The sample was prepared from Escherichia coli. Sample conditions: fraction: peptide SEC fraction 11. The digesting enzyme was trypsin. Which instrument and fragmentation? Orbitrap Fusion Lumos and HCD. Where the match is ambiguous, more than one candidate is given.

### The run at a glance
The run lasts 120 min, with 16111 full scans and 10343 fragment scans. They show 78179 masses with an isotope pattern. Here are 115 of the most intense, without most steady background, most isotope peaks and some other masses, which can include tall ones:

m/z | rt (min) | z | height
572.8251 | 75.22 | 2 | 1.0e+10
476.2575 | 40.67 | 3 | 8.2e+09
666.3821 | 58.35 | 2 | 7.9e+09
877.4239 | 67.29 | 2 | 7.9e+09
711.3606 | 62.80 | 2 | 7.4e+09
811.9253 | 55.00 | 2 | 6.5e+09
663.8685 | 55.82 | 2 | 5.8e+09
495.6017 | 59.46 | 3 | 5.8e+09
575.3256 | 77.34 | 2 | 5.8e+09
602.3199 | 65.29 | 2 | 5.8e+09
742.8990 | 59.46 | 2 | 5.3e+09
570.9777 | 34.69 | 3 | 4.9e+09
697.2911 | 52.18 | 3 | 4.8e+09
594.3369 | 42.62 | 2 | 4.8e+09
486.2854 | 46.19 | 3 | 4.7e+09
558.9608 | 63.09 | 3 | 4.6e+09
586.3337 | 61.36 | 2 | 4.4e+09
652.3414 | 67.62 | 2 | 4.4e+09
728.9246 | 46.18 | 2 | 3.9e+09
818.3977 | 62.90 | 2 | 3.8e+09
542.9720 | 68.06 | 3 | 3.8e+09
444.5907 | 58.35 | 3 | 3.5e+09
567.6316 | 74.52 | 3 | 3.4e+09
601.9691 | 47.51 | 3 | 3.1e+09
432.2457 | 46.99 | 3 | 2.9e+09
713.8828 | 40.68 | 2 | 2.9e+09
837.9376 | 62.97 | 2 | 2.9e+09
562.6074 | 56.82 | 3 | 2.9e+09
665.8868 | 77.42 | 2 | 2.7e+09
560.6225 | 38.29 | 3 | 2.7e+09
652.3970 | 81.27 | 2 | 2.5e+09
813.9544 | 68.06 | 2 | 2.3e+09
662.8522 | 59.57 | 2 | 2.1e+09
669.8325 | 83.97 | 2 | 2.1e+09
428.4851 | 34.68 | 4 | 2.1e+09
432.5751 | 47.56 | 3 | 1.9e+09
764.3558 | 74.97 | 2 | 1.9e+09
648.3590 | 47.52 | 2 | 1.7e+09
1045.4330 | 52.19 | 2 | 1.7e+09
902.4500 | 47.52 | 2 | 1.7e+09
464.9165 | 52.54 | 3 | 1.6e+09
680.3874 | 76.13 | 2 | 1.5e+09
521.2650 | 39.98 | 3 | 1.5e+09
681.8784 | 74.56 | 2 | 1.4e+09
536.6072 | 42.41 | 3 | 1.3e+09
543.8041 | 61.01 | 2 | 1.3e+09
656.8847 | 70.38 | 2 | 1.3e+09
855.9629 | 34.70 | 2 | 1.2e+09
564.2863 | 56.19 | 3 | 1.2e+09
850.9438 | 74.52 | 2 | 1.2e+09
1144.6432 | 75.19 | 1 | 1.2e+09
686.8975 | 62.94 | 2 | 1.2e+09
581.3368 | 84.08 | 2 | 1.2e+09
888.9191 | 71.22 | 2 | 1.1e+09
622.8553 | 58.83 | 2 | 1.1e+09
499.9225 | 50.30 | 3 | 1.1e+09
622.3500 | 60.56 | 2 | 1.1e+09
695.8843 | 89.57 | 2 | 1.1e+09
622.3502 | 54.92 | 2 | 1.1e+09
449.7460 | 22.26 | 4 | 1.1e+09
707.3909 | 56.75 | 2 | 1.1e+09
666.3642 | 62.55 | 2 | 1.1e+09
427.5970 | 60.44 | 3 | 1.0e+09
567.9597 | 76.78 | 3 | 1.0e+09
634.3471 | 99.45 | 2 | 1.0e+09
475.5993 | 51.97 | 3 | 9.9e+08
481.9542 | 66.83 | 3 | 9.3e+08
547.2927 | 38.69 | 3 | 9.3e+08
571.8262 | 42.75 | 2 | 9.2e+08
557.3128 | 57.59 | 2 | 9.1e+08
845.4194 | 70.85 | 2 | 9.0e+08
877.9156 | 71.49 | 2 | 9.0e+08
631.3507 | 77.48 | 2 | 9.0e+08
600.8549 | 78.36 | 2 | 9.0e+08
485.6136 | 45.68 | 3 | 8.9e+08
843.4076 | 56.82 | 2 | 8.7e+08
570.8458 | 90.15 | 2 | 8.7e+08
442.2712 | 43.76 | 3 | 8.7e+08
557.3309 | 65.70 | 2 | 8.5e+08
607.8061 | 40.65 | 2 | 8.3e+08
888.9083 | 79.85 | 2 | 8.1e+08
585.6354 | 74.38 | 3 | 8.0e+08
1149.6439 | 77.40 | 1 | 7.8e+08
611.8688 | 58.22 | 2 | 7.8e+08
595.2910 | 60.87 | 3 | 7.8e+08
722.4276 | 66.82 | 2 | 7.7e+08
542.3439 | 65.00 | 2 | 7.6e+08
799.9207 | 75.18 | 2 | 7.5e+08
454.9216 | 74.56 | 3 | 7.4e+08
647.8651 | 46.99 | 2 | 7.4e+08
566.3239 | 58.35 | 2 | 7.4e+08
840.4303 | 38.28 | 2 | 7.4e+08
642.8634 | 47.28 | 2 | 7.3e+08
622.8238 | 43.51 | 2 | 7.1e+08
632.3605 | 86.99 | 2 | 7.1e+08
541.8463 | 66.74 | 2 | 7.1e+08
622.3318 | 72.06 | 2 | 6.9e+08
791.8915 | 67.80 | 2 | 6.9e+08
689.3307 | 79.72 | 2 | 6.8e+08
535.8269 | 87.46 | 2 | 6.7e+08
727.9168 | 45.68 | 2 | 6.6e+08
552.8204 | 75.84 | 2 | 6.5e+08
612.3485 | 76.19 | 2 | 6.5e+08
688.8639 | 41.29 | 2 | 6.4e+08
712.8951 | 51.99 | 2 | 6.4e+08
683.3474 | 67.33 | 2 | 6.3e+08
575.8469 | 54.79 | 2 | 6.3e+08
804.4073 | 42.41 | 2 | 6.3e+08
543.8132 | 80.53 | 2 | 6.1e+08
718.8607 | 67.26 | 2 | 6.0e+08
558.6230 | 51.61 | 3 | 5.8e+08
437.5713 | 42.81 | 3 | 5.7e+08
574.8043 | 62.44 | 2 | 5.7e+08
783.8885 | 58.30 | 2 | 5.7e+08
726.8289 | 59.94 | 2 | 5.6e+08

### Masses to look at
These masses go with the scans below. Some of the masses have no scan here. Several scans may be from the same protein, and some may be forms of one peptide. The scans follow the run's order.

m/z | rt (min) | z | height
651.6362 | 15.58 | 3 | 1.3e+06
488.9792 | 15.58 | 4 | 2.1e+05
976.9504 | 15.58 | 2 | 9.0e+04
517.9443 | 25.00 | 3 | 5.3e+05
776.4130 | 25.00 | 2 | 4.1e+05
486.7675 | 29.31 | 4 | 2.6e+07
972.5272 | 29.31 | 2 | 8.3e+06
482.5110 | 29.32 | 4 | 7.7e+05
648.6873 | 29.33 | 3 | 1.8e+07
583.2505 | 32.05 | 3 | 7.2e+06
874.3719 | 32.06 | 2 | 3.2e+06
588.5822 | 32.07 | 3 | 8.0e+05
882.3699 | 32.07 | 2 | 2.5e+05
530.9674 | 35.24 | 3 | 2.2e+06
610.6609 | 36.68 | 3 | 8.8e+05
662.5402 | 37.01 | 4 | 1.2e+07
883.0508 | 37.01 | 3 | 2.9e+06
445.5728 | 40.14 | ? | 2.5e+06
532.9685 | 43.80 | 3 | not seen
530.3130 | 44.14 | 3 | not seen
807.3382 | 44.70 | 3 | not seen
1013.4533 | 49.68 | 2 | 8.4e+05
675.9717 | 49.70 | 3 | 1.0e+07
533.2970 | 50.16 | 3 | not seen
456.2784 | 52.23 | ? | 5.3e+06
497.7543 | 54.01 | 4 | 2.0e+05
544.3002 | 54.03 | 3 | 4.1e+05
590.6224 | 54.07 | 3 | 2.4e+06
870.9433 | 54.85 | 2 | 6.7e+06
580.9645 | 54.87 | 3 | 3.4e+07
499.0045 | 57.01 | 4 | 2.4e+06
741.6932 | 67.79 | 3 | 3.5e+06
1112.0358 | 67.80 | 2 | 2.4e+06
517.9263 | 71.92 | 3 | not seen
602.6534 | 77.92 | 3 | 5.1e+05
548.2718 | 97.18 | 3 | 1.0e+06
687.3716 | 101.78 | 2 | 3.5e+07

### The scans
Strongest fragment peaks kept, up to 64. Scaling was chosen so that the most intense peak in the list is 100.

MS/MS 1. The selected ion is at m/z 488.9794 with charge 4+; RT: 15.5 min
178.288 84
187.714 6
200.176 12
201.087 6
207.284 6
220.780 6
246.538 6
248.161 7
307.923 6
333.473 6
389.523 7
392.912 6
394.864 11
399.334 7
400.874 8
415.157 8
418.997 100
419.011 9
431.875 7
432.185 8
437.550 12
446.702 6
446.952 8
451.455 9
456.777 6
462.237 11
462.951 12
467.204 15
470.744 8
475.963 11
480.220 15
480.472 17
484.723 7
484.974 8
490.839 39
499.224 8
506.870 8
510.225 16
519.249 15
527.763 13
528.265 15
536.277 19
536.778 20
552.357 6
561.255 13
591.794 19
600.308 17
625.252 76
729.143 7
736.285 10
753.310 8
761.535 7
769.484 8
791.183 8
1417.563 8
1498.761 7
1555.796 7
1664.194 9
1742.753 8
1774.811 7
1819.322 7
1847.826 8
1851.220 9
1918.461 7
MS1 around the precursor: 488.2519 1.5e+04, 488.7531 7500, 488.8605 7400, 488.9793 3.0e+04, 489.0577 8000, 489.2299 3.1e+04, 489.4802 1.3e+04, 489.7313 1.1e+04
Call: EAAEKDKVSNQQDDM[Oxidation]TK, probability 90%
Annotated peaks: {"625.252": "y5", "591.794": "b11-H2O++", "510.225": "y4", "528.265": "b10-H2O++ iso1", "561.255": "y5-CH4SO", "527.763": "b10-H2O++", "736.285": "y6-NH3", "753.310": "y6", "484.974": "parent-NH3++++ iso1", "432.185": "y7-H2O++", "470.744": "b9-H2O++", "248.161": "y2", "484.723": "parent-NH3++++", "201.087": "b2"}

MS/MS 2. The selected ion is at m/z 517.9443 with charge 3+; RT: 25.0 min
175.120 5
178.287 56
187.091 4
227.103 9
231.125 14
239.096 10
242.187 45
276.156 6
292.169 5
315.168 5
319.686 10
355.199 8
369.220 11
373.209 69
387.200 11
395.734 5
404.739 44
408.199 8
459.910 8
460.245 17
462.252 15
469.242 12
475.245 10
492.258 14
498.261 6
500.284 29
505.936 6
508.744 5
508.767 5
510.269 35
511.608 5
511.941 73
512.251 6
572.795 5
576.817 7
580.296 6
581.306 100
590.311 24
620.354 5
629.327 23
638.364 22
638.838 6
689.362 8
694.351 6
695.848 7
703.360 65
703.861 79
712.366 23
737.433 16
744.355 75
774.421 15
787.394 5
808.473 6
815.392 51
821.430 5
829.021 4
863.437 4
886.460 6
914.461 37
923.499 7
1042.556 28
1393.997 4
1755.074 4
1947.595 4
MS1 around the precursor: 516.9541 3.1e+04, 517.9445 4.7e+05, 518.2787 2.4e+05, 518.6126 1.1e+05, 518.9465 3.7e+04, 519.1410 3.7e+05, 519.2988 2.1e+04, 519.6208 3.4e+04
Call: RETLEDAVKHPEK, probability 99%
Annotated peaks: {"581.306": "b10-H2O++", "703.861": "b12++ iso1", "744.355": "b6", "511.941": "parent-H2O+++", "373.209": "y3", "703.360": "b12++", "815.392": "b7", "404.739": "y7++", "914.461": "b8", "510.269": "y4", "500.284": "b4", "1042.556": "b9", "590.311": "b10++", "629.327": "b5", "638.364": "y5", "737.433": "y6", "462.252": "y8++", "492.258": "y4-H2O", "387.200": "b3", "369.220": "y6++", "319.686": "y5++", "227.103": "internal PE", "355.199": "y3-H2O", "689.362": "y12-H2O++", "408.199": "b7++", "923.499": "y8", "276.156": "y2", "808.473": "y7", "886.460": "a8", "638.838": "b11++", "694.351": "b12-H2O++", "395.734": "y7-H2O++", "315.168": "b5++", "620.354": "y5-H2O", "787.394": "a7"}

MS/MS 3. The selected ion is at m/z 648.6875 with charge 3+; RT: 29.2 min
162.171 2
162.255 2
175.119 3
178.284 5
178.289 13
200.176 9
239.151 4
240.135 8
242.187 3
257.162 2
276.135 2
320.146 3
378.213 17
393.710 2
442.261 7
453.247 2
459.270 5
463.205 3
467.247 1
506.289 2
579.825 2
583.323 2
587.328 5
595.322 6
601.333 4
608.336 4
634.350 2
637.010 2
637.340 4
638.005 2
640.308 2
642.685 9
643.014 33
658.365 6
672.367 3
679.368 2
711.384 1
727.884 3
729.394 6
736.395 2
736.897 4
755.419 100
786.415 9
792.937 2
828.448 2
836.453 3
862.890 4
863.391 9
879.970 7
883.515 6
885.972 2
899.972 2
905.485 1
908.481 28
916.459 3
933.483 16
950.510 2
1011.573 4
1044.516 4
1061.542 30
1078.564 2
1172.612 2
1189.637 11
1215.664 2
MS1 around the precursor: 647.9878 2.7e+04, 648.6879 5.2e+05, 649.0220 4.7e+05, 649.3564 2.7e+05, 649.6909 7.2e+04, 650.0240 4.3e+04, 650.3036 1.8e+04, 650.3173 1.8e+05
Call: KGSSLQQGFQKPAQAVNR, probability 99%
Annotated peaks: {"755.419": "y7", "643.014": "parent-NH3+++", "1061.542": "b10", "908.481": "y17++", "378.213": "y7++", "933.483": "b9", "1189.637": "b11", "786.415": "b8", "642.685": "parent-H2O+++", "442.261": "y8++", "879.970": "y16++", "883.515": "y8", "658.365": "y6", "595.322": "b11++", "729.394": "b7", "587.328": "y5", "459.270": "y4", "608.336": "y11++", "1011.573": "y9", "601.333": "b6", "1044.516": "b10-NH3", "736.897": "y13++ iso1", "836.453": "y15++", "916.459": "b9-NH3", "727.884": "y13-NH3++", "672.367": "y12++", "175.119": "y1", "792.937": "y14++", "257.162": "internal QK", "579.825": "y10++", "393.710": "b8++", "736.395": "y13++", "276.135": "internal FQ", "679.368": "b13++", "1172.612": "b11-NH3", "899.972": "y17-NH3++", "1215.664": "y11", "583.323": "b6-H2O", "506.289": "y9++", "828.448": "b16++", "905.485": "a9", "711.384": "b7-H2O", "467.247": "b9++"}

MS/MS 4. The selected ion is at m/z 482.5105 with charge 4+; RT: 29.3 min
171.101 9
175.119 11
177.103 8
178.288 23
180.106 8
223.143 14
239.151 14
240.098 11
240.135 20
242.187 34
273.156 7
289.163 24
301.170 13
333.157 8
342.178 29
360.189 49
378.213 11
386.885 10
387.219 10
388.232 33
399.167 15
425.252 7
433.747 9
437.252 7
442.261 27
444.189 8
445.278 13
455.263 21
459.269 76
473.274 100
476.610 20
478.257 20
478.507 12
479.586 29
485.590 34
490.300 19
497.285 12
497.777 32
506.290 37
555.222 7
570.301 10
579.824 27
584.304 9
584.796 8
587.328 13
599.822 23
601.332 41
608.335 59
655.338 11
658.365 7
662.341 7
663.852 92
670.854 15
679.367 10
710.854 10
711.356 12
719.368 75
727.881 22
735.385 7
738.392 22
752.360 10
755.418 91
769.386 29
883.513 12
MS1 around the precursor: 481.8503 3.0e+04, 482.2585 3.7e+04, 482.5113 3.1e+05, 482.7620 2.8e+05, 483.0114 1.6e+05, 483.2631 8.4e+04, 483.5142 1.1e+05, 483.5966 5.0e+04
Relative to scan 3, the neutral mass is about 17.03 Da lighter. Shared peaks include that scan's y6, y7, y7++, y8, y8++, y9++, y10++ and y11++. Shifted by that mass, divided by the ion's charge: scan 3's b8 to 769.386, b13++ to 670.854, y12++ to 663.852, y13++ to 727.881.
Call: KGSSLQQ[Ammonia-loss]GFQKPAQAVNR, probability 90%
Annotated peaks: {"473.274": "b5", "663.852": "y12++", "755.418": "y7", "459.269": "y4", "719.368": "y13-NH3++", "608.335": "y11++", "360.189": "b4", "601.332": "b6", "506.290": "y9++", "485.590": "y13+++", "388.232": "y3", "497.777": "y9-NH3++", "342.178": "b4-H2O", "769.386": "b8", "579.824": "y10++", "442.261": "y8++", "289.163": "y2", "599.822": "y11-NH3++", "738.392": "y7-NH3", "727.881": "y13++", "455.263": "b5-H2O", "478.257": "parent-NH3++++", "670.854": "b13++", "445.278": "a5", "301.170": "b6++", "587.328": "y5", "478.507": "parent-NH3++++ iso1", "883.513": "y8", "378.213": "y7++", "240.098": "internal QQ[Ammonia-loss]", "175.119": "y1", "655.338": "y12-NH3++", "752.360": "b8-NH3", "387.219": "y10+++ iso1", "386.885": "y10+++", "570.301": "y5-NH3", "584.304": "b6-NH3", "433.747": "y8-NH3++", "333.157": "internal GFQ", "444.189": "internal QQ[Ammonia-loss]GF", "425.252": "internal QKPA", "658.365": "y6", "662.341": "b13-NH3++", "273.156": "b3"}

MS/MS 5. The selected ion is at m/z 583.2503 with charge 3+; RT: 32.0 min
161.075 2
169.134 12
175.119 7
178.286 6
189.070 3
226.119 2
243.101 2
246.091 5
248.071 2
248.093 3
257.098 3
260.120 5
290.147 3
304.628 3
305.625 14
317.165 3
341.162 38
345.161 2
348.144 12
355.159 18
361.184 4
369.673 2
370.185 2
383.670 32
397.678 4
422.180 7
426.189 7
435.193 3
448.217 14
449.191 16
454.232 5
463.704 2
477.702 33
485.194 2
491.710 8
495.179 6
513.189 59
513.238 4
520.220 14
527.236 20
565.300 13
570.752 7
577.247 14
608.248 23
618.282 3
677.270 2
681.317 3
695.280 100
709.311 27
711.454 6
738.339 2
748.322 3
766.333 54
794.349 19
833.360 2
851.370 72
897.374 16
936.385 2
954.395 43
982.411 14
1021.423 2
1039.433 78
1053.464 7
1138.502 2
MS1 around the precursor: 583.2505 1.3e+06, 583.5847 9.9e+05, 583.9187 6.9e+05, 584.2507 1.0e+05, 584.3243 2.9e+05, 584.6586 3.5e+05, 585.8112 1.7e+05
Call: HGASC[Carbamidomethyl]PVGMGVSC[Carbamidomethyl]SADR, probability 99%
Annotated peaks: {"695.280": "y6", "1039.433": "y10", "851.370": "y8", "513.189": "b5", "766.333": "b8", "954.395": "b10", "477.702": "b10++", "383.670": "b8++", "709.311": "b7", "608.248": "y5", "527.236": "b11++", "794.349": "y7", "355.159": "b7++", "897.374": "b9", "449.191": "b9++", "577.247": "parent-H2O+++", "520.220": "y10++", "982.411": "y9", "305.625": "b6++", "448.217": "y4", "348.144": "y6++", "491.710": "y9++", "570.752": "b12++", "1053.464": "b11", "426.189": "y8++", "175.119": "y1", "495.179": "b5-H2O", "246.091": "internal GMG", "397.678": "y7++", "361.184": "y3", "618.282": "y12++", "290.147": "y2", "681.317": "a7", "189.070": "internal GM", "257.098": "b5++", "304.628": "y5++", "248.093": "b5-H2O++", "748.322": "b8-H2O", "248.071": "internal SC[Carbamidomethyl]", "1138.502": "y11", "677.270": "y6-H2O", "833.360": "y8-H2O", "345.161": "internal VGMG", "161.075": "internal GM-CO", "1021.423": "y10-H2O", "738.339": "a8", "936.385": "b10-H2O", "485.194": "a5"}

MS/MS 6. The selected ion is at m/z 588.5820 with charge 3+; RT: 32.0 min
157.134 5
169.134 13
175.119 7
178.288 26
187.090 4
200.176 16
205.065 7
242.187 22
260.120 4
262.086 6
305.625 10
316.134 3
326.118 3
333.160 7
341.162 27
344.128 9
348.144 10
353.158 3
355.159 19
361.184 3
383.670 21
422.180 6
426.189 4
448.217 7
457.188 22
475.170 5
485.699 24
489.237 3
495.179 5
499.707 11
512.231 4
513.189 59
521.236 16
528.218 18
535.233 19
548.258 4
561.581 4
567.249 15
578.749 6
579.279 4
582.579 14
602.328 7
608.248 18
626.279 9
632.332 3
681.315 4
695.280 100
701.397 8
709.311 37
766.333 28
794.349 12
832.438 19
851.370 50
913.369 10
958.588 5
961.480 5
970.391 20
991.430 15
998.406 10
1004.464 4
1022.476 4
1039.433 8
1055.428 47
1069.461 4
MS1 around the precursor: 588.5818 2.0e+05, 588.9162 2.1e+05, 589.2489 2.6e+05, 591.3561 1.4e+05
Against scan 5, this peptide measures about 16.00 Da heavier. The peaks in common include scan 5's y3, y4, y5, y6, y6++, y7, y8 and y8++. Shifted by that mass, divided by the ion's charge: that scan's b9 to 913.369, b9++ to 457.188, b10 to 970.391, b10++ to 485.699, b11 to 1069.461.
Call: HGASC[Carbamidomethyl]PVGM[Oxidation]GVSC[Carbamidomethyl]SADR, probability 99%
Annotated peaks: {"695.280": "y6", "513.189": "b5", "851.370": "y8", "1055.428": "y10", "709.311": "b7", "766.333": "b8", "485.699": "b10++", "457.188": "b9++", "383.670": "b8++", "970.391": "b10", "355.159": "b7++", "535.233": "b11++", "608.248": "y5", "528.218": "y10++", "567.249": "parent-CH4SO+++", "991.430": "y10-CH4SO", "582.579": "parent-H2O+++", "794.349": "y7", "499.707": "y9++", "305.625": "b6++", "913.369": "b9", "998.406": "y9", "348.144": "y6++", "626.279": "y12++", "205.065": "internal GM[Oxidation]", "175.119": "y1", "448.217": "y4", "578.749": "b12++", "262.086": "internal GM[Oxidation]G", "495.179": "b5-H2O", "681.315": "a7", "1069.461": "b11", "426.189": "y8++", "361.184": "y3", "353.158": "b4"}

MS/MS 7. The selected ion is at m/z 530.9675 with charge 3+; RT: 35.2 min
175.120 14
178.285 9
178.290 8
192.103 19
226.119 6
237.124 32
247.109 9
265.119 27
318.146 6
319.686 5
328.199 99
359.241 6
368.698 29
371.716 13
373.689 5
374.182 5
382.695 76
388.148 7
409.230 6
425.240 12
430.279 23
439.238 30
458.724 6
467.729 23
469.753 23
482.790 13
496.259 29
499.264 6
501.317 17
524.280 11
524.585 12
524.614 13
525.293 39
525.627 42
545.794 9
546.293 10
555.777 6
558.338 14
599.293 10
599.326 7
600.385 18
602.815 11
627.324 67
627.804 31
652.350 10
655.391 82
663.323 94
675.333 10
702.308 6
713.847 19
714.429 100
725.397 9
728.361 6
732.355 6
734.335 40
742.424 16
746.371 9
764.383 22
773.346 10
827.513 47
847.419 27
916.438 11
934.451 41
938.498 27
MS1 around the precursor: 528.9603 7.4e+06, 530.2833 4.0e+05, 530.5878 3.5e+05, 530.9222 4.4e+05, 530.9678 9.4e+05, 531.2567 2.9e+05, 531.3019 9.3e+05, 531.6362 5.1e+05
Call: RVEGGQHLNVNVLR, probability 99%
Annotated peaks: {"714.429": "y6", "382.695": "b7++", "627.324": "b6", "827.513": "y7", "525.627": "parent-NH3+++ iso1", "525.293": "parent-NH3+++", "439.238": "b8++", "496.259": "b9++", "764.383": "b7", "600.385": "y5", "501.317": "y4", "175.120": "y1", "482.790": "y8++", "602.815": "b11++", "546.293": "b10++ iso1", "652.350": "b12++", "746.371": "b7-H2O", "545.794": "b10++", "599.326": "a6", "499.264": "b5", "373.689": "b7-H2O++", "374.182": "b7-NH3++"}

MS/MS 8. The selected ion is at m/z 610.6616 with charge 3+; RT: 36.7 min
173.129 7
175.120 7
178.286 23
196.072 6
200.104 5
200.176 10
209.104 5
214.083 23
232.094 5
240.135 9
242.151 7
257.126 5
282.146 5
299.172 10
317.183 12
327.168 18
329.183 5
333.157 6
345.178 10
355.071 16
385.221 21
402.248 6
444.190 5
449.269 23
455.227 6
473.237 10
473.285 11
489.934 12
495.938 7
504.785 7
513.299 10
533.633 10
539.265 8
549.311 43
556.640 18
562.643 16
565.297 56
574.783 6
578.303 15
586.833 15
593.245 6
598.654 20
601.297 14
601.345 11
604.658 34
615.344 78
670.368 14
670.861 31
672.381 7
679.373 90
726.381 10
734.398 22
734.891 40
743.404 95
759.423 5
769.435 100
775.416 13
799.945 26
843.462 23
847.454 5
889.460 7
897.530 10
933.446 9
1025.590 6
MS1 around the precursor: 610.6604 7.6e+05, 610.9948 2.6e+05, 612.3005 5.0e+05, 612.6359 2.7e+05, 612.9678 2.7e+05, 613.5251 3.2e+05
Against scan 3, this peptide measures about 114.08 Da lighter. Moved by the same mass, divided by the ion's charge: that scan's y8 to 769.435 (y7 here), y8++ to 385.221 (y7++ here), y12++ to 615.344 (y11++ here).
Call: GSSLQQGFQKPAQAVNR[Methyl], probability 75%
Annotated peaks: {"769.435": "y7", "743.404": "y13++", "679.373": "y12++", "615.344": "y11++", "734.891": "y13-NH3++", "604.658": "parent-H2O+++", "670.861": "y12-NH3++", "799.945": "y14++", "449.269": "y8++", "214.083": "b3-H2O", "843.462": "y15++", "385.221": "y7++", "327.168": "b4-H2O", "562.643": "y15+++", "586.833": "y10++", "601.297": "b6", "317.183": "a4", "473.285": "y4", "601.345": "y5", "345.178": "b4", "473.237": "b5", "513.299": "y9++", "533.633": "y14+++", "897.530": "y8", "299.172": "internal QAV", "933.446": "b9", "672.381": "y6", "504.785": "y9-NH3++", "242.151": "internal LQ", "455.227": "b5-H2O", "1025.590": "y9", "333.157": "internal QGF", "402.248": "y3", "257.126": "internal QQ", "232.094": "b3", "329.183": "internal SLQ", "200.104": "internal AQ"}

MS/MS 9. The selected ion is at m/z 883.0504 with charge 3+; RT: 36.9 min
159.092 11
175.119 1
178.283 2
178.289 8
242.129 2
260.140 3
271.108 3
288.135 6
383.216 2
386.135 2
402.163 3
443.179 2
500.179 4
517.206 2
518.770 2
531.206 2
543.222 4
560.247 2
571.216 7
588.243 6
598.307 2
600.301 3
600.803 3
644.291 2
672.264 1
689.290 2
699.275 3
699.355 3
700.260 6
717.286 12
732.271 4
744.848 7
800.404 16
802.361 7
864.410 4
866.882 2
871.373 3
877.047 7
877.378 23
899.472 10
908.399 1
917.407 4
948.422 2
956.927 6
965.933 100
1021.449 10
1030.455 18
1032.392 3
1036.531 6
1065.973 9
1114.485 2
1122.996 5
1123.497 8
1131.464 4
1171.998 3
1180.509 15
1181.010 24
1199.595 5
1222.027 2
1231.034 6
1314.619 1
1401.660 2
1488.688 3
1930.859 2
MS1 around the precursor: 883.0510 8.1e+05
Call: WTDNAEPTEDSSDYHVTTSQHAR, probability 99%
Annotated peaks: {"965.933": "y17++", "1181.010": "y21++ iso1", "877.378": "parent-NH3+++", "1030.455": "y18++", "800.404": "y7", "1180.509": "y21++", "717.286": "b6", "159.092": "immonium W", "1021.449": "y18-H2O++", "899.472": "y8", "1065.973": "y19++", "1123.497": "y20++ iso1", "571.216": "b5-NH3", "877.047": "parent-H2O+++", "802.361": "y14++", "744.848": "y13++", "288.135": "b2", "1231.034": "y22++", "1036.531": "y9", "700.260": "b6-NH3", "588.243": "b5", "956.927": "y17-H2O++", "1122.996": "y20++", "1199.595": "y10", "917.407": "y16++", "500.179": "b4-NH3", "402.163": "internal TDNA", "699.355": "y6", "1171.998": "y21-NH3++", "699.275": "b6-H2O", "600.803": "y10++ iso1", "1488.688": "y13", "600.301": "y10++", "260.140": "a2", "866.882": "y15++", "443.179": "internal PTED", "689.290": "a6", "383.216": "y3", "517.206": "b4", "598.307": "y5", "560.247": "a5", "1114.485": "y20-NH3++", "1930.859": "y17", "1222.027": "y22-H2O++", "1401.660": "y12", "518.770": "y9++", "908.399": "y16-H2O++", "1314.619": "y11", "175.119": "y1"}

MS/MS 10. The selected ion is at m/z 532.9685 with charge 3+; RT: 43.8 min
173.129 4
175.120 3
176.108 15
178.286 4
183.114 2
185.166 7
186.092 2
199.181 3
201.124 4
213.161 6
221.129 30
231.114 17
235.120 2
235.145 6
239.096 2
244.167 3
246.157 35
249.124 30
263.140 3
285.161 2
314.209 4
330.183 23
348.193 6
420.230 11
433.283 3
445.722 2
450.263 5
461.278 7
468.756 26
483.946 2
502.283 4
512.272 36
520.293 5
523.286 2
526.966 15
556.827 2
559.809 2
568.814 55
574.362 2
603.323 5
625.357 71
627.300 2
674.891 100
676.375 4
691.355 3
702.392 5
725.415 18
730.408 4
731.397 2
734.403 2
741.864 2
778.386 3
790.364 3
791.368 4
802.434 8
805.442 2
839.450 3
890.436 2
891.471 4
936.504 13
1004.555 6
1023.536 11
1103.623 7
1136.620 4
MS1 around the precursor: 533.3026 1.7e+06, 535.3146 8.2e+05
Call: FTVLISPHVNKDAR, probability 99%
Annotated peaks: {"674.891": "y12++", "625.357": "y11++", "568.814": "y10++", "512.272": "y9++", "246.157": "y2", "249.124": "b2", "221.129": "a2", "468.756": "y8++", "330.183": "b3-H2O", "725.415": "y13++", "231.114": "b2-H2O", "526.966": "parent-H2O+++", "936.504": "y8", "1023.536": "y9", "420.230": "y7++", "461.278": "b4", "185.166": "internal VL-CO", "348.193": "b3", "213.161": "internal VL", "450.263": "y12+++", "702.392": "y6", "603.323": "y5", "201.124": "internal TV", "314.209": "internal TVL", "676.375": "b12++", "173.129": "internal TV-CO", "1136.620": "y10", "691.355": "internal PHVNKD", "433.283": "a4", "839.450": "y7", "175.120": "y1", "235.120": "internal PH", "574.362": "b5", "559.809": "y10-H2O++", "483.946": "y13+++", "183.114": "internal TV-H2O"}

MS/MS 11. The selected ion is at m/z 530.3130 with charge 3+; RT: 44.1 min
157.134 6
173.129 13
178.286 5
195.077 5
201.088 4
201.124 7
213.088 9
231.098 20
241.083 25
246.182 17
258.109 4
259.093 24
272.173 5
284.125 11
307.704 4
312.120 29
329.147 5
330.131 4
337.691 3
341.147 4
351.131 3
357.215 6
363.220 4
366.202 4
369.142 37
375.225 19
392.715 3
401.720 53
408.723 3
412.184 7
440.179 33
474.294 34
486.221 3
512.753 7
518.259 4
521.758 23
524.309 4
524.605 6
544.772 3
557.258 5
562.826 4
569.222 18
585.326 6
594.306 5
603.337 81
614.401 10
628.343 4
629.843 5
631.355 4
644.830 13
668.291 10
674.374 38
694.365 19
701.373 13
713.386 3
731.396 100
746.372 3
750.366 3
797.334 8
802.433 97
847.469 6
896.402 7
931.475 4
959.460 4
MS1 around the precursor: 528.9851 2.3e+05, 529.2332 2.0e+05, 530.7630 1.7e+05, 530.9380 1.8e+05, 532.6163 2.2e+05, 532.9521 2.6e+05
Call: ITLHGPLDQPTLKR, probability 90%
Annotated peaks: {"614.401": "y5", "847.469": "b8", "524.309": "parent-H2O+++", "631.355": "y11++", "307.704": "y5++", "562.826": "y10++", "363.220": "y6-NH3++"}

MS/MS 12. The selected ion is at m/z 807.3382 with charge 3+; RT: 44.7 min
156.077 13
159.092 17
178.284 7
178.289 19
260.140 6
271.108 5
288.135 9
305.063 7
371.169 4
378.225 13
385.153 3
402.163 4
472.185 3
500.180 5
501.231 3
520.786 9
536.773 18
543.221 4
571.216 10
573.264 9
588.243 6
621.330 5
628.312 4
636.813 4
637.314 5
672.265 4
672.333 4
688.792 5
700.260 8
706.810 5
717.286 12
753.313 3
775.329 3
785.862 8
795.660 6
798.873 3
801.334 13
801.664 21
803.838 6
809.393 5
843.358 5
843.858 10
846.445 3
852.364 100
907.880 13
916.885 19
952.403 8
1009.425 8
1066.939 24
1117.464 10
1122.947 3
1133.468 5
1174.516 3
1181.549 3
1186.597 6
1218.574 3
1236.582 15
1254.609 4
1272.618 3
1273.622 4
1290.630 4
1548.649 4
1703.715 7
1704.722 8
Compared with scan 9, this peptide measures about 227.14 Da lighter. Recurring here: scan 9's b2, b5 and b6. Moved by the same mass: that scan's y3 to 156.077 (y1 here), y5 to 371.169 (y3 here), y7 to 573.264 (y5 here), y8 to 672.333 (y6 here), y9 to 809.393 (y7 here).
Call: WTDNAEPTEDSSDYHVTTSQH, probability 99%
Annotated peaks: {"852.364": "y15++", "1066.939": "y19++", "801.664": "parent-NH3+++", "916.885": "y16++", "159.092": "immonium W", "156.077": "y1", "801.334": "parent-H2O+++", "907.880": "y16-H2O++", "717.286": "b6", "1117.464": "y20++", "571.216": "b5-NH3", "843.858": "y15-NH3++", "573.264": "y5", "288.135": "b2", "700.260": "b6-NH3", "952.403": "y17++", "1009.425": "y18++", "1704.722": "y15 iso1", "1703.715": "y15", "803.838": "y14++", "260.140": "a2", "588.243": "b5", "688.792": "y12++", "843.358": "y15-H2O++", "500.180": "b4-NH3", "809.393": "y7", "672.333": "y6", "402.163": "internal TDNA", "371.169": "y3", "753.313": "y13++", "1174.516": "y10", "385.153": "b3-H2O"}

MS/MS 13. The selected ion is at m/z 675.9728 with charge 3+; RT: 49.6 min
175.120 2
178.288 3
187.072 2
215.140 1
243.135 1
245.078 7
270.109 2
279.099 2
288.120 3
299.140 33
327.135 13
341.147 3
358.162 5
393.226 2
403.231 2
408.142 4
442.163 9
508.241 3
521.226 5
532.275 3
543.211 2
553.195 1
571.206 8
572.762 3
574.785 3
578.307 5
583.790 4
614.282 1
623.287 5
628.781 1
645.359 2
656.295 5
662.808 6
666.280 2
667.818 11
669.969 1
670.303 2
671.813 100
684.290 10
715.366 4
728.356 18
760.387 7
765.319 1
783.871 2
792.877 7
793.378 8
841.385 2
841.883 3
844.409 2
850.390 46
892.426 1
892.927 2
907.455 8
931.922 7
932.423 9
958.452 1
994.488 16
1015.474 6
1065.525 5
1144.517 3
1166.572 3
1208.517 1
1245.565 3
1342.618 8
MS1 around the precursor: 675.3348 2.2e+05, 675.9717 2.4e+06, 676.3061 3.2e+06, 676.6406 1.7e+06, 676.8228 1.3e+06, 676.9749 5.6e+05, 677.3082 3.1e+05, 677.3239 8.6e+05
Call: YYDELPTEGNEHGQAFR, probability 99%
Annotated peaks: {"671.813": "y12++", "850.390": "y15++", "299.140": "a2", "728.356": "y13++", "327.135": "b2", "684.290": "b5", "932.423": "y16++ iso1", "442.163": "b3", "571.206": "b4", "1342.618": "y12", "793.378": "y14++ iso1", "931.922": "y16++", "245.078": "internal DE", "792.877": "y14++", "1015.474": "y9", "662.808": "y12-H2O++", "358.162": "internal DEL", "656.295": "a5", "623.287": "y11++", "521.226": "internal YDEL", "578.307": "y5", "715.366": "y6", "408.142": "internal YDE", "572.762": "y10++", "508.241": "y9++", "841.883": "y15-NH3++", "288.120": "internal TEG", "1245.565": "y11", "1144.517": "y10", "670.303": "parent-NH3+++", "543.211": "a4", "841.385": "y15-H2O++", "783.871": "y14-H2O++", "187.072": "internal EG", "279.099": "internal YD", "175.120": "y1", "270.109": "internal TEG-H2O", "844.409": "y7", "393.226": "y3", "666.280": "b5-H2O", "958.452": "y8", "215.140": "internal EL-CO", "243.135": "internal EL", "614.282": "y11-H2O++", "669.969": "parent-H2O+++", "553.195": "b4-H2O"}

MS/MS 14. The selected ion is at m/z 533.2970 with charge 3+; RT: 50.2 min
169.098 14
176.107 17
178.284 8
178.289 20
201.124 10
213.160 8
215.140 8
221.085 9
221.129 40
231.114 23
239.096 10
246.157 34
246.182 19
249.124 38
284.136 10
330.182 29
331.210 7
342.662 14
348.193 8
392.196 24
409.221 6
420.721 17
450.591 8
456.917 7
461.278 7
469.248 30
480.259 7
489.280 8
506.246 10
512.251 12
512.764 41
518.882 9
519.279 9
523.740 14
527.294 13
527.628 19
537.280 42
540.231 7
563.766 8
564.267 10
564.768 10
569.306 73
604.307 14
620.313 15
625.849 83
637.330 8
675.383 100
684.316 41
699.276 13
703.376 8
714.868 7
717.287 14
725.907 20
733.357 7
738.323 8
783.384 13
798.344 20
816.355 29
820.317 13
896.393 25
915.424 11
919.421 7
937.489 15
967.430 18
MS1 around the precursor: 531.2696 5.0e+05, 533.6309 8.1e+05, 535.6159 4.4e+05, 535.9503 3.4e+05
Compared with scan 10, this peptide measures about 0.99 Da heavier. Recurring here: that scan's b2, b3, b4 and y2. Shifted by that mass, divided by the ion's charge: that scan's y5 to 604.307, y6 to 703.376, y7++ to 420.721, y8 to 937.489, y8++ to 469.248.
Call: FTVLISPHVN[Deamidated]KDAR, probability 99%
Annotated peaks: {"675.383": "y12++", "625.849": "y11++", "569.306": "y10++", "512.764": "y9++", "221.129": "a2", "249.124": "b2", "246.157": "y2", "469.248": "y8++", "330.182": "b3-H2O", "231.114": "b2-H2O", "725.907": "y13++", "527.628": "parent-H2O+++ iso1", "420.721": "y7++", "937.489": "y8", "604.307": "y5", "527.294": "parent-H2O+++", "201.124": "internal TV", "489.280": "y4", "450.591": "y12+++", "213.160": "internal VL", "703.376": "y6", "348.193": "b3", "461.278": "b4", "480.259": "internal HVN[Deamidated]K"}

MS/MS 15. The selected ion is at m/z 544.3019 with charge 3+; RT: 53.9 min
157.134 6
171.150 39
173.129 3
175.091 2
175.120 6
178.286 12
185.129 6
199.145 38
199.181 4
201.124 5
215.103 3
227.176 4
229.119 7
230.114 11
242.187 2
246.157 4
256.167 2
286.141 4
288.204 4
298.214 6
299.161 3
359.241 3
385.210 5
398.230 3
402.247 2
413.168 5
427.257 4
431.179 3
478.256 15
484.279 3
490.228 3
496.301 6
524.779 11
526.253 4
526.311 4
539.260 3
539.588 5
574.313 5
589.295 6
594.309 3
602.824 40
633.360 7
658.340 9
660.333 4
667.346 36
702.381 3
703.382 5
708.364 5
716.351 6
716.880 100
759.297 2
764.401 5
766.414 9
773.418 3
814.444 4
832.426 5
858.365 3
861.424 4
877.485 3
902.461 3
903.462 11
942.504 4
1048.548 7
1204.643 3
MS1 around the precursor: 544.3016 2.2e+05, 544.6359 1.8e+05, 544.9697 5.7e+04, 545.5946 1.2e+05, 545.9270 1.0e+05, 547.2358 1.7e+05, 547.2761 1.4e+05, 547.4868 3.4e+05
Call: VVVEGVGNLMHHIAR, probability 99%
Annotated peaks: {"716.880": "y13++", "602.824": "y11++", "171.150": "a2", "199.145": "b2", "667.346": "y12++", "478.256": "y13+++", "524.779": "y9++", "658.340": "y12-H2O++", "766.414": "y14++", "633.360": "y5", "229.119": "internal VE", "1048.548": "y9", "157.134": "internal IA-CO", "185.129": "internal IA", "496.301": "y4", "298.214": "b3", "175.120": "y1", "764.401": "y6", "201.124": "internal VE-CO", "385.210": "internal VVEG", "708.364": "y13-NH3++", "574.313": "y10++", "246.157": "y2", "286.141": "internal VEG", "427.257": "b4", "484.279": "b5", "877.485": "y7", "1204.643": "y11", "594.309": "y11-NH3++", "359.241": "y3"}

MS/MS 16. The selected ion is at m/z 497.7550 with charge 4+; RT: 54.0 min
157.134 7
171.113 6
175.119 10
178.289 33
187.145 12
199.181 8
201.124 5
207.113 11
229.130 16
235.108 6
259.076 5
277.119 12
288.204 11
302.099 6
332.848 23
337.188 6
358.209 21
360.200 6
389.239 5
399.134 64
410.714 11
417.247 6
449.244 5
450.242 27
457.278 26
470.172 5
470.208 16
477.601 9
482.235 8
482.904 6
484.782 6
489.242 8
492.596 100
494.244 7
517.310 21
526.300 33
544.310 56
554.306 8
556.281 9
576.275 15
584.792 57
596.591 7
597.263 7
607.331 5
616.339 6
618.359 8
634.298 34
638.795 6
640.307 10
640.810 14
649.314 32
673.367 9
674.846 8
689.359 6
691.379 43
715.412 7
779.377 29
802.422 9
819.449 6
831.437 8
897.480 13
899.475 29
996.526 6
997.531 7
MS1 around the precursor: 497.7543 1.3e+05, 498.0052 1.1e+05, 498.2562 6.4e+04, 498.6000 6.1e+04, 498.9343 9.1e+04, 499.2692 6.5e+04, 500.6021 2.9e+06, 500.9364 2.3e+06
Call: KASGLSFEGDPPTFHELR, probability 99%
Annotated peaks: {"584.792": "y10++", "544.310": "b6", "691.379": "b7", "526.300": "b6-H2O", "649.314": "y11++", "899.475": "y7", "450.242": "y7++", "457.278": "b5", "332.848": "y8+++", "576.275": "y10-NH3++", "640.810": "y11-H2O++ iso1", "277.119": "internal FE", "410.714": "b8++", "207.113": "internal SF-CO", "288.204": "y2", "640.307": "y11-H2O++", "175.119": "y1", "802.422": "y6", "556.281": "y9++", "673.367": "b7-H2O", "482.235": "y12+++", "554.306": "y4", "997.531": "y8 iso1", "235.108": "internal SF", "171.113": "internal GL", "417.247": "y3", "996.526": "y8", "337.188": "b7-H2O++", "302.099": "internal EGD", "201.124": "internal LS"}

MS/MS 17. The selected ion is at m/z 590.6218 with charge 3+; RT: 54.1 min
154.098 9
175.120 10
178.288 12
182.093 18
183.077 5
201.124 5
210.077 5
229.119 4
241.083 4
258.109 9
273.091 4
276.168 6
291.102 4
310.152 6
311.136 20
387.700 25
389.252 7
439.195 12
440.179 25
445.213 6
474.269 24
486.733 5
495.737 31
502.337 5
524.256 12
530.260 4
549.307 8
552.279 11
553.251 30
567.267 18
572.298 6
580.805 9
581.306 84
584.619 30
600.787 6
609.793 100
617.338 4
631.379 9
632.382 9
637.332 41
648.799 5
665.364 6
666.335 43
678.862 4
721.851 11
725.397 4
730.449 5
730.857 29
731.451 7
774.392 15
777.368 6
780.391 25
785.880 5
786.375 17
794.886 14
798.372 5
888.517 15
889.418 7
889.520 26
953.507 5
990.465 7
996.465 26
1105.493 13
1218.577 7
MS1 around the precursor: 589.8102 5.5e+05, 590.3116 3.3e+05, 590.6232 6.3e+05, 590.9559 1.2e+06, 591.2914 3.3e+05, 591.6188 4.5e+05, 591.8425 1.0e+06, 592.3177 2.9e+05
Call: [Gln->pyro-Glu]-QAQEILNTDHYGLER, probability 98%
Annotated peaks: {"637.332": "y5", "495.737": "y8++", "584.619": "parent-H2O+++", "996.465": "b9", "440.179": "b4", "780.391": "b7", "387.700": "y6++", "474.269": "y4", "311.136": "b3", "567.267": "b10++", "774.392": "y6", "721.851": "y12-NH3++", "175.120": "y1", "258.109": "internal QE", "889.418": "y7", "990.465": "y8", "600.787": "y10-NH3++", "445.213": "y7++", "785.880": "y13-NH3++", "798.372": "b14++", "648.799": "b11++", "486.733": "y8-H2O++", "183.077": "b2"}

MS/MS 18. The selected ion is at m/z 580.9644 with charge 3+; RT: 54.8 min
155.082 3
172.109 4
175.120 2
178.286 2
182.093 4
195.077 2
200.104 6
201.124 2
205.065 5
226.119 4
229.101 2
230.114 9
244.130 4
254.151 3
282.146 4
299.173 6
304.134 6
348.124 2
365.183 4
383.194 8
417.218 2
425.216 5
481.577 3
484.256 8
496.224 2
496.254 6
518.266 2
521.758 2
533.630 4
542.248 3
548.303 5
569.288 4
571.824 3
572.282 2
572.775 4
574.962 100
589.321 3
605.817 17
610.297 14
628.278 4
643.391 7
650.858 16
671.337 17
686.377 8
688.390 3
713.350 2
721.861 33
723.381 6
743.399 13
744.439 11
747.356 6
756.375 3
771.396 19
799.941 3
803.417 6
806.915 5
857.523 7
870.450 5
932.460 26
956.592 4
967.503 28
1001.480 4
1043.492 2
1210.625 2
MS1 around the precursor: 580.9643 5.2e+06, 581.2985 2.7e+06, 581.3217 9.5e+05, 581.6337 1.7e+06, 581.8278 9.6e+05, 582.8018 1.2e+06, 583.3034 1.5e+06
Call: QAVTMDKPFLNAYSR, probability 99%
Annotated peaks: {"574.962": "parent-H2O+++", "721.861": "y12++", "967.503": "y8", "771.396": "y13++", "605.817": "y10++", "671.337": "y11++", "610.297": "y5", "484.256": "y8++", "383.194": "b4-NH3", "723.381": "y6", "299.173": "b3", "200.104": "b2", "496.254": "y4", "548.303": "y9++", "425.216": "y3", "806.915": "y14++", "870.450": "y7", "172.109": "a2", "182.093": "b2-H2O", "244.130": "internal DK", "282.146": "b3-NH3", "1001.480": "b9-NH3", "628.278": "b6-H2O", "481.577": "y12+++", "756.375": "b7-H2O", "713.350": "y12-NH3++", "348.124": "internal TMD", "175.120": "y1", "201.124": "internal VT", "1210.625": "y10"}

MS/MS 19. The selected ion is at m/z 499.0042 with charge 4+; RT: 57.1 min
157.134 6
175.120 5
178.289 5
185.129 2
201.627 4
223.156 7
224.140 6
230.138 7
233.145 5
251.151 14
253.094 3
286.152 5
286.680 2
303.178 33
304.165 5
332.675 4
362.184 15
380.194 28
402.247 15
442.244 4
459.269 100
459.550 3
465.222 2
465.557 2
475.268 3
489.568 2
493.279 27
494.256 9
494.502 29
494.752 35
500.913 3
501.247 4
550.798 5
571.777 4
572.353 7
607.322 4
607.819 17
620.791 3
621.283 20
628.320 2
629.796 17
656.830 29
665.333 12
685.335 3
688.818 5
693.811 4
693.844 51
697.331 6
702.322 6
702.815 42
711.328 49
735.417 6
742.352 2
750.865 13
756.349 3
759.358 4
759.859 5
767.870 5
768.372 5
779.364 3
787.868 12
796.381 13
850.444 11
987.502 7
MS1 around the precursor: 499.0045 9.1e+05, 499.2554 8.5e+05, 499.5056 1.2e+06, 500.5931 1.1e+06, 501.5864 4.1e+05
Call: HIEINGDNLHDYLGVQR, probability 99%
Annotated peaks: {"459.269": "y4", "693.844": "y12++", "711.328": "b12++", "702.815": "b12-NH3++", "494.752": "parent-NH3++++", "303.178": "y2", "494.502": "parent-H2O++++", "380.194": "b3", "493.279": "b4", "621.283": "b11-NH3++", "607.819": "y10++", "629.796": "b11++", "362.184": "b3-H2O", "402.247": "y3", "251.151": "b2", "750.865": "y13++", "796.381": "b14++", "787.868": "b14-NH3++", "665.333": "y11++", "850.444": "y7", "494.256": "y8++", "572.353": "y5", "987.502": "y8", "230.138": "y4++", "223.156": "a2", "735.417": "y6", "702.322": "b12-H2O++", "768.372": "b13++ iso1", "759.859": "b13-NH3++ iso1", "175.120": "y1", "286.152": "y2-NH3", "767.870": "b13++", "550.798": "y9++", "304.165": "b5++", "759.358": "b13-NH3++", "201.627": "y3++", "332.675": "b6++", "501.247": "y13+++ iso1", "607.322": "b5", "442.244": "y4-NH3", "685.335": "y12-NH3++", "620.791": "b11-H2O++", "779.364": "b7", "475.268": "b4-H2O", "500.913": "y13+++", "253.094": "internal HD", "286.680": "y5++", "742.352": "y13-NH3++"}

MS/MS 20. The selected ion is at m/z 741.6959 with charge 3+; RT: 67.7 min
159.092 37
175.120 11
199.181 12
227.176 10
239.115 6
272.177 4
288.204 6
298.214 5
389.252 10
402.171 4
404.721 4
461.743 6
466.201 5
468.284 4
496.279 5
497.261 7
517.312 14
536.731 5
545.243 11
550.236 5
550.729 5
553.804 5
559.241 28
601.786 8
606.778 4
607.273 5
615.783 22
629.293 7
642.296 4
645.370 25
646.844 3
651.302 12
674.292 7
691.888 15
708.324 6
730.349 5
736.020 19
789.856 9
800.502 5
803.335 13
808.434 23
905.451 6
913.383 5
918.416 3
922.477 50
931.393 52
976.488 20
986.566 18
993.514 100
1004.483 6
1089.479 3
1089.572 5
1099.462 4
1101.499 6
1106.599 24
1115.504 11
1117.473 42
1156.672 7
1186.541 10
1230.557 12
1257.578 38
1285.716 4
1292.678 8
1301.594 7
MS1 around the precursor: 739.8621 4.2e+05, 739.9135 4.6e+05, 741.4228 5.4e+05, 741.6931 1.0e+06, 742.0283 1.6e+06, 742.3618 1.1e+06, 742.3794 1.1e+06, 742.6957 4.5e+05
Call: THTGNYEQWIANYQQTLR, probability 99%
Annotated peaks: {"993.514": "y8", "931.393": "b8", "922.477": "y7", "1117.473": "b9", "159.092": "immonium W", "559.241": "b9++", "645.370": "y5", "1106.599": "y9", "808.434": "y6", "615.783": "b10++", "976.488": "y8-NH3", "736.020": "parent-NH3+++", "517.312": "y4", "803.335": "b7", "651.302": "b11++", "1230.557": "b10", "175.120": "y1", "389.252": "y3", "789.856": "b13++", "1292.678": "y10", "674.292": "b6", "1301.594": "b11", "497.261": "y8++", "708.324": "b12++", "905.451": "y7-NH3", "239.115": "b2", "288.204": "y2", "461.743": "y7++", "1089.572": "y9-NH3", "550.729": "b9-NH3++", "553.804": "y9++", "466.201": "b8++", "550.236": "b9-H2O++", "607.273": "b10-NH3++", "913.383": "b8-H2O", "402.171": "b7++", "606.778": "b10-H2O++", "404.721": "y6++", "1099.462": "b9-H2O", "642.296": "b11-H2O++", "646.844": "y10++", "1089.479": "a9"}

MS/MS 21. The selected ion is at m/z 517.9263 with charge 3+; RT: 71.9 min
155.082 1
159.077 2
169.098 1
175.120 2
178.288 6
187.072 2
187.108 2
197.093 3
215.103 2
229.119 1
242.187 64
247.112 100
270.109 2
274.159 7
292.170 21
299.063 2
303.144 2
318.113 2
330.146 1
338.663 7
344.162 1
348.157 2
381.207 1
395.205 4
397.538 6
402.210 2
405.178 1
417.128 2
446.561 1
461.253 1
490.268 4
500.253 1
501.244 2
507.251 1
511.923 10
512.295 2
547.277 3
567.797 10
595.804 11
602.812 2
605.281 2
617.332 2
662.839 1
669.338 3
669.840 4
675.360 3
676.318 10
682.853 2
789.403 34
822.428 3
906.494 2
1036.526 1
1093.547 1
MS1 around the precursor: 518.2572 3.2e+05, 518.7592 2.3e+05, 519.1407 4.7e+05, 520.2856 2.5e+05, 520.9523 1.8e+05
Call: E[Methyl]AFPGDVFYLHSR, probability 40%
Annotated peaks: {"595.804": "y10++", "511.923": "parent-H2O+++", "397.538": "y10+++", "669.840": "y11++ iso1", "197.093": "b2-H2O", "675.360": "y5", "822.428": "y6", "669.338": "y11++", "547.277": "y9++", "175.120": "y1", "512.295": "y4", "187.108": "a2", "215.103": "b2", "446.561": "y11+++", "344.162": "b3-H2O", "1093.547": "y9", "1036.526": "y8", "461.253": "y7++"}

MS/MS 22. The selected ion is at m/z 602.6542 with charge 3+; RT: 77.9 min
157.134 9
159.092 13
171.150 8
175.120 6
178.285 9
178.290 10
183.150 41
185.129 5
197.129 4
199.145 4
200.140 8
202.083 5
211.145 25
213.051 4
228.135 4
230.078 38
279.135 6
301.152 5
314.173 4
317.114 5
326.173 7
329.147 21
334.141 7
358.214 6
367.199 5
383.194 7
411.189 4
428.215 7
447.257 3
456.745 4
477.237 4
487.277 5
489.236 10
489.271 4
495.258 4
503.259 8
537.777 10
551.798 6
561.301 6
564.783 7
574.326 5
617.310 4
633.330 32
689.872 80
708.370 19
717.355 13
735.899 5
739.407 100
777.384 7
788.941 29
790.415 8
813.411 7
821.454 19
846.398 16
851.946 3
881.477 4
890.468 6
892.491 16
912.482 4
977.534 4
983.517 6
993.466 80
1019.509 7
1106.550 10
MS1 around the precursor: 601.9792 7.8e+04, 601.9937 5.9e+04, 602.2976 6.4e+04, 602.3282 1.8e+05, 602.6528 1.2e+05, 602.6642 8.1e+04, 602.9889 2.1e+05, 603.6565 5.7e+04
Call: DNVVIYEGE[Methyl]LESLRR, probability 35%; alternatively DNVVIYEGELE[Methyl]SLRR, probability 35%; alternatively DNVVIYEGELESLR[Methyl]R, probability 15%
Annotated peaks under the best match: {"739.407": "y12++", "689.872": "y11++", "230.078": "b2", "633.330": "y10++", "788.941": "y13++", "329.147": "b3", "171.150": "internal VV-CO", "428.215": "b4", "175.120": "y1", "551.798": "y9++", "301.152": "a3", "202.083": "a2", "487.277": "y8++", "411.189": "b4-NH3", "314.173": "internal GE[Methyl]L", "199.145": "internal VV", "213.051": "b2-NH3"}

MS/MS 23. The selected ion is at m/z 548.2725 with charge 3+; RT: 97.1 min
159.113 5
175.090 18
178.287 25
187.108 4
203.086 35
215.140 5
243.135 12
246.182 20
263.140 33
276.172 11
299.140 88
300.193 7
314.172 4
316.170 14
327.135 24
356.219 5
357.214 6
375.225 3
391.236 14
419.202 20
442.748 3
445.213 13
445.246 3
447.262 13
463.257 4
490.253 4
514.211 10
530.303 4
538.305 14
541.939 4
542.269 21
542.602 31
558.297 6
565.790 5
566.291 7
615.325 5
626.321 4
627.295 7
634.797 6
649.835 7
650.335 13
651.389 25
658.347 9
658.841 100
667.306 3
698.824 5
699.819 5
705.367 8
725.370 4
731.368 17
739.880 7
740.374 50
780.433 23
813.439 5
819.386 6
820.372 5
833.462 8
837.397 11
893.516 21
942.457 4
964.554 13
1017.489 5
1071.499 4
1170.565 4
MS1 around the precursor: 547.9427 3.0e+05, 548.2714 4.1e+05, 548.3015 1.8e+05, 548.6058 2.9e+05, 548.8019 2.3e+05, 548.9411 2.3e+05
Call: YYSVIYNLIDEVK with an aluminium ion in place of three protons (+23.958 Da); the site is not settled, probability 90%
Annotated peaks: {"658.841": "y11++", "299.140": "a2", "740.374": "y6", "542.602": "parent-NH3+++", "327.135": "b2", "542.269": "parent-H2O+++", "246.182": "y2", "419.202": "y7-NH3++", "731.368": "y12-H2O++", "837.397": "y7-NH3", "514.211": "y4", "649.835": "y11-H2O++", "300.193": "internal SVI", "627.295": "y5", "357.214": "y3-H2O", "1017.489": "y8", "615.325": "y10++", "565.790": "y9++", "159.113": "internal SV-CO", "463.257": "internal YSVI", "187.108": "internal SV", "626.321": "b5", "375.225": "y3"}

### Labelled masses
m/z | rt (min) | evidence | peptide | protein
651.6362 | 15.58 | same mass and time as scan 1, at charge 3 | EAAEKDKVSNQQDDM[Oxidation]TK | infB
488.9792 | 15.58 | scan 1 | EAAEKDKVSNQQDDM[Oxidation]TK | infB
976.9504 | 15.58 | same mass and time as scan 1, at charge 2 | EAAEKDKVSNQQDDM[Oxidation]TK | infB
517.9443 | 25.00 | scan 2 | RETLEDAVKHPEK | grcA
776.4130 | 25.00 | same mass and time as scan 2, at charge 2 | RETLEDAVKHPEK | grcA
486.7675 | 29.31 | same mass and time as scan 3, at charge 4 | KGSSLQQGFQKPAQAVNR | infB
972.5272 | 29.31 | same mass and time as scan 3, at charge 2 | KGSSLQQGFQKPAQAVNR | infB
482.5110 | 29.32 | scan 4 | KGSSLQQ[Ammonia-loss]GFQKPAQAVNR | infB
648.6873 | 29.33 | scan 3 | KGSSLQQGFQKPAQAVNR | infB
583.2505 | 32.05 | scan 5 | HGASC[Carbamidomethyl]PVGMGVSC[Carbamidomethyl]SADR | fumB (or a close relative)
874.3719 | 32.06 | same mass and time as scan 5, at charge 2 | HGASC[Carbamidomethyl]PVGMGVSC[Carbamidomethyl]SADR | fumB (or a close relative)
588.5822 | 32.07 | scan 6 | HGASC[Carbamidomethyl]PVGM[Oxidation]GVSC[Carbamidomethyl]SADR | fumB (or a close relative)
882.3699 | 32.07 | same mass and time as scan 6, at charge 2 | HGASC[Carbamidomethyl]PVGM[Oxidation]GVSC[Carbamidomethyl]SADR | fumB (or a close relative)
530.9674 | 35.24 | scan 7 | RVEGGQHLNVNVLR | grcA
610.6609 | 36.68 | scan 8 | GSSLQQGFQKPAQAVNR[Methyl] (uncertain) | infB, if the peptide is right
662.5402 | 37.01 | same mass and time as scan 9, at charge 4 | WTDNAEPTEDSSDYHVTTSQHAR | infB
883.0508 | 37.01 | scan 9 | WTDNAEPTEDSSDYHVTTSQHAR | infB
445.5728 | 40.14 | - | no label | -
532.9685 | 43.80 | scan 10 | FTVLISPHVNKDAR | rpsJ
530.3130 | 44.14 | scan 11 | ITLHGPLDQPTLKR | pdxB
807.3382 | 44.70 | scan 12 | WTDNAEPTEDSSDYHVTTSQH | infB
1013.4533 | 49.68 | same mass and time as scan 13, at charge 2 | YYDELPTEGNEHGQAFR | fumB (or a close relative)
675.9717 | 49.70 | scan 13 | YYDELPTEGNEHGQAFR | fumB (or a close relative)
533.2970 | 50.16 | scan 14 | FTVLISPHVN[Deamidated]KDAR | rpsJ
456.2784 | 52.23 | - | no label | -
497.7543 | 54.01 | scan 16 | KASGLSFEGDPPTFHELR | Integrase encoded by prophage CP-933K partial (Q8X3X5)
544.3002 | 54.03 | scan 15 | VVVEGVGNLMHHIAR | relA
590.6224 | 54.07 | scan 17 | [Gln->pyro-Glu]-QAQEILNTDHYGLER | a variant or close relative of lon
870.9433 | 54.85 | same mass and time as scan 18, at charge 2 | QAVTMDKPFLNAYSR | aceB
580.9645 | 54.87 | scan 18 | QAVTMDKPFLNAYSR | aceB
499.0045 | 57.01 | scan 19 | HIEINGDNLHDYLGVQR | lon
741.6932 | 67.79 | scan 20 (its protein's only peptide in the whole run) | THTGNYEQWIANYQQTLR | uxuA (rests on one peptide)
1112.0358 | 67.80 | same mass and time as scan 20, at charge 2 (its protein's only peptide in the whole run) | THTGNYEQWIANYQQTLR | uxuA (rests on one peptide)
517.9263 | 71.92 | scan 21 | E[Methyl]AFPGDVFYLHSR (only a guess) | atpA, if the peptide is right
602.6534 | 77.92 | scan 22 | DNVVIYEGE[Methyl]LESLRR (site uncertain) | infB
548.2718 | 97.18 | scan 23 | YYSVIYNLIDEVK + an aluminium ion in place of three protons (+23.958 Da) (site open) | infB
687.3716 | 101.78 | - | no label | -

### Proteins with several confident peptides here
- Scans 1, 3, 4, 9, 12, 22 and 23: 6 peptides of Translation initiation factor IF-2 (infB, P0A706). These scans cover residues 151-167, 215-237, 291-308, 767-779 and 833-847 of its 890 residues. Scan 8 may belong here too.
- Scans 2 and 7: 2 peptides of Autonomous glycyl radical cofactor (grcA, P68067). These scans cover residues 66-92 of its 127 residues.
- Scans 5, 6 and 13: 2 peptides of Fumarate hydratase class I, anaerobic (fumB, P14407). These scans cover residues 252-268 and 306-322 of its 548 residues. Each could also come from a close relative.
- Scans 17 and 19: 2 peptides of Lon protease (lon, P0A9M0) or of its close relatives.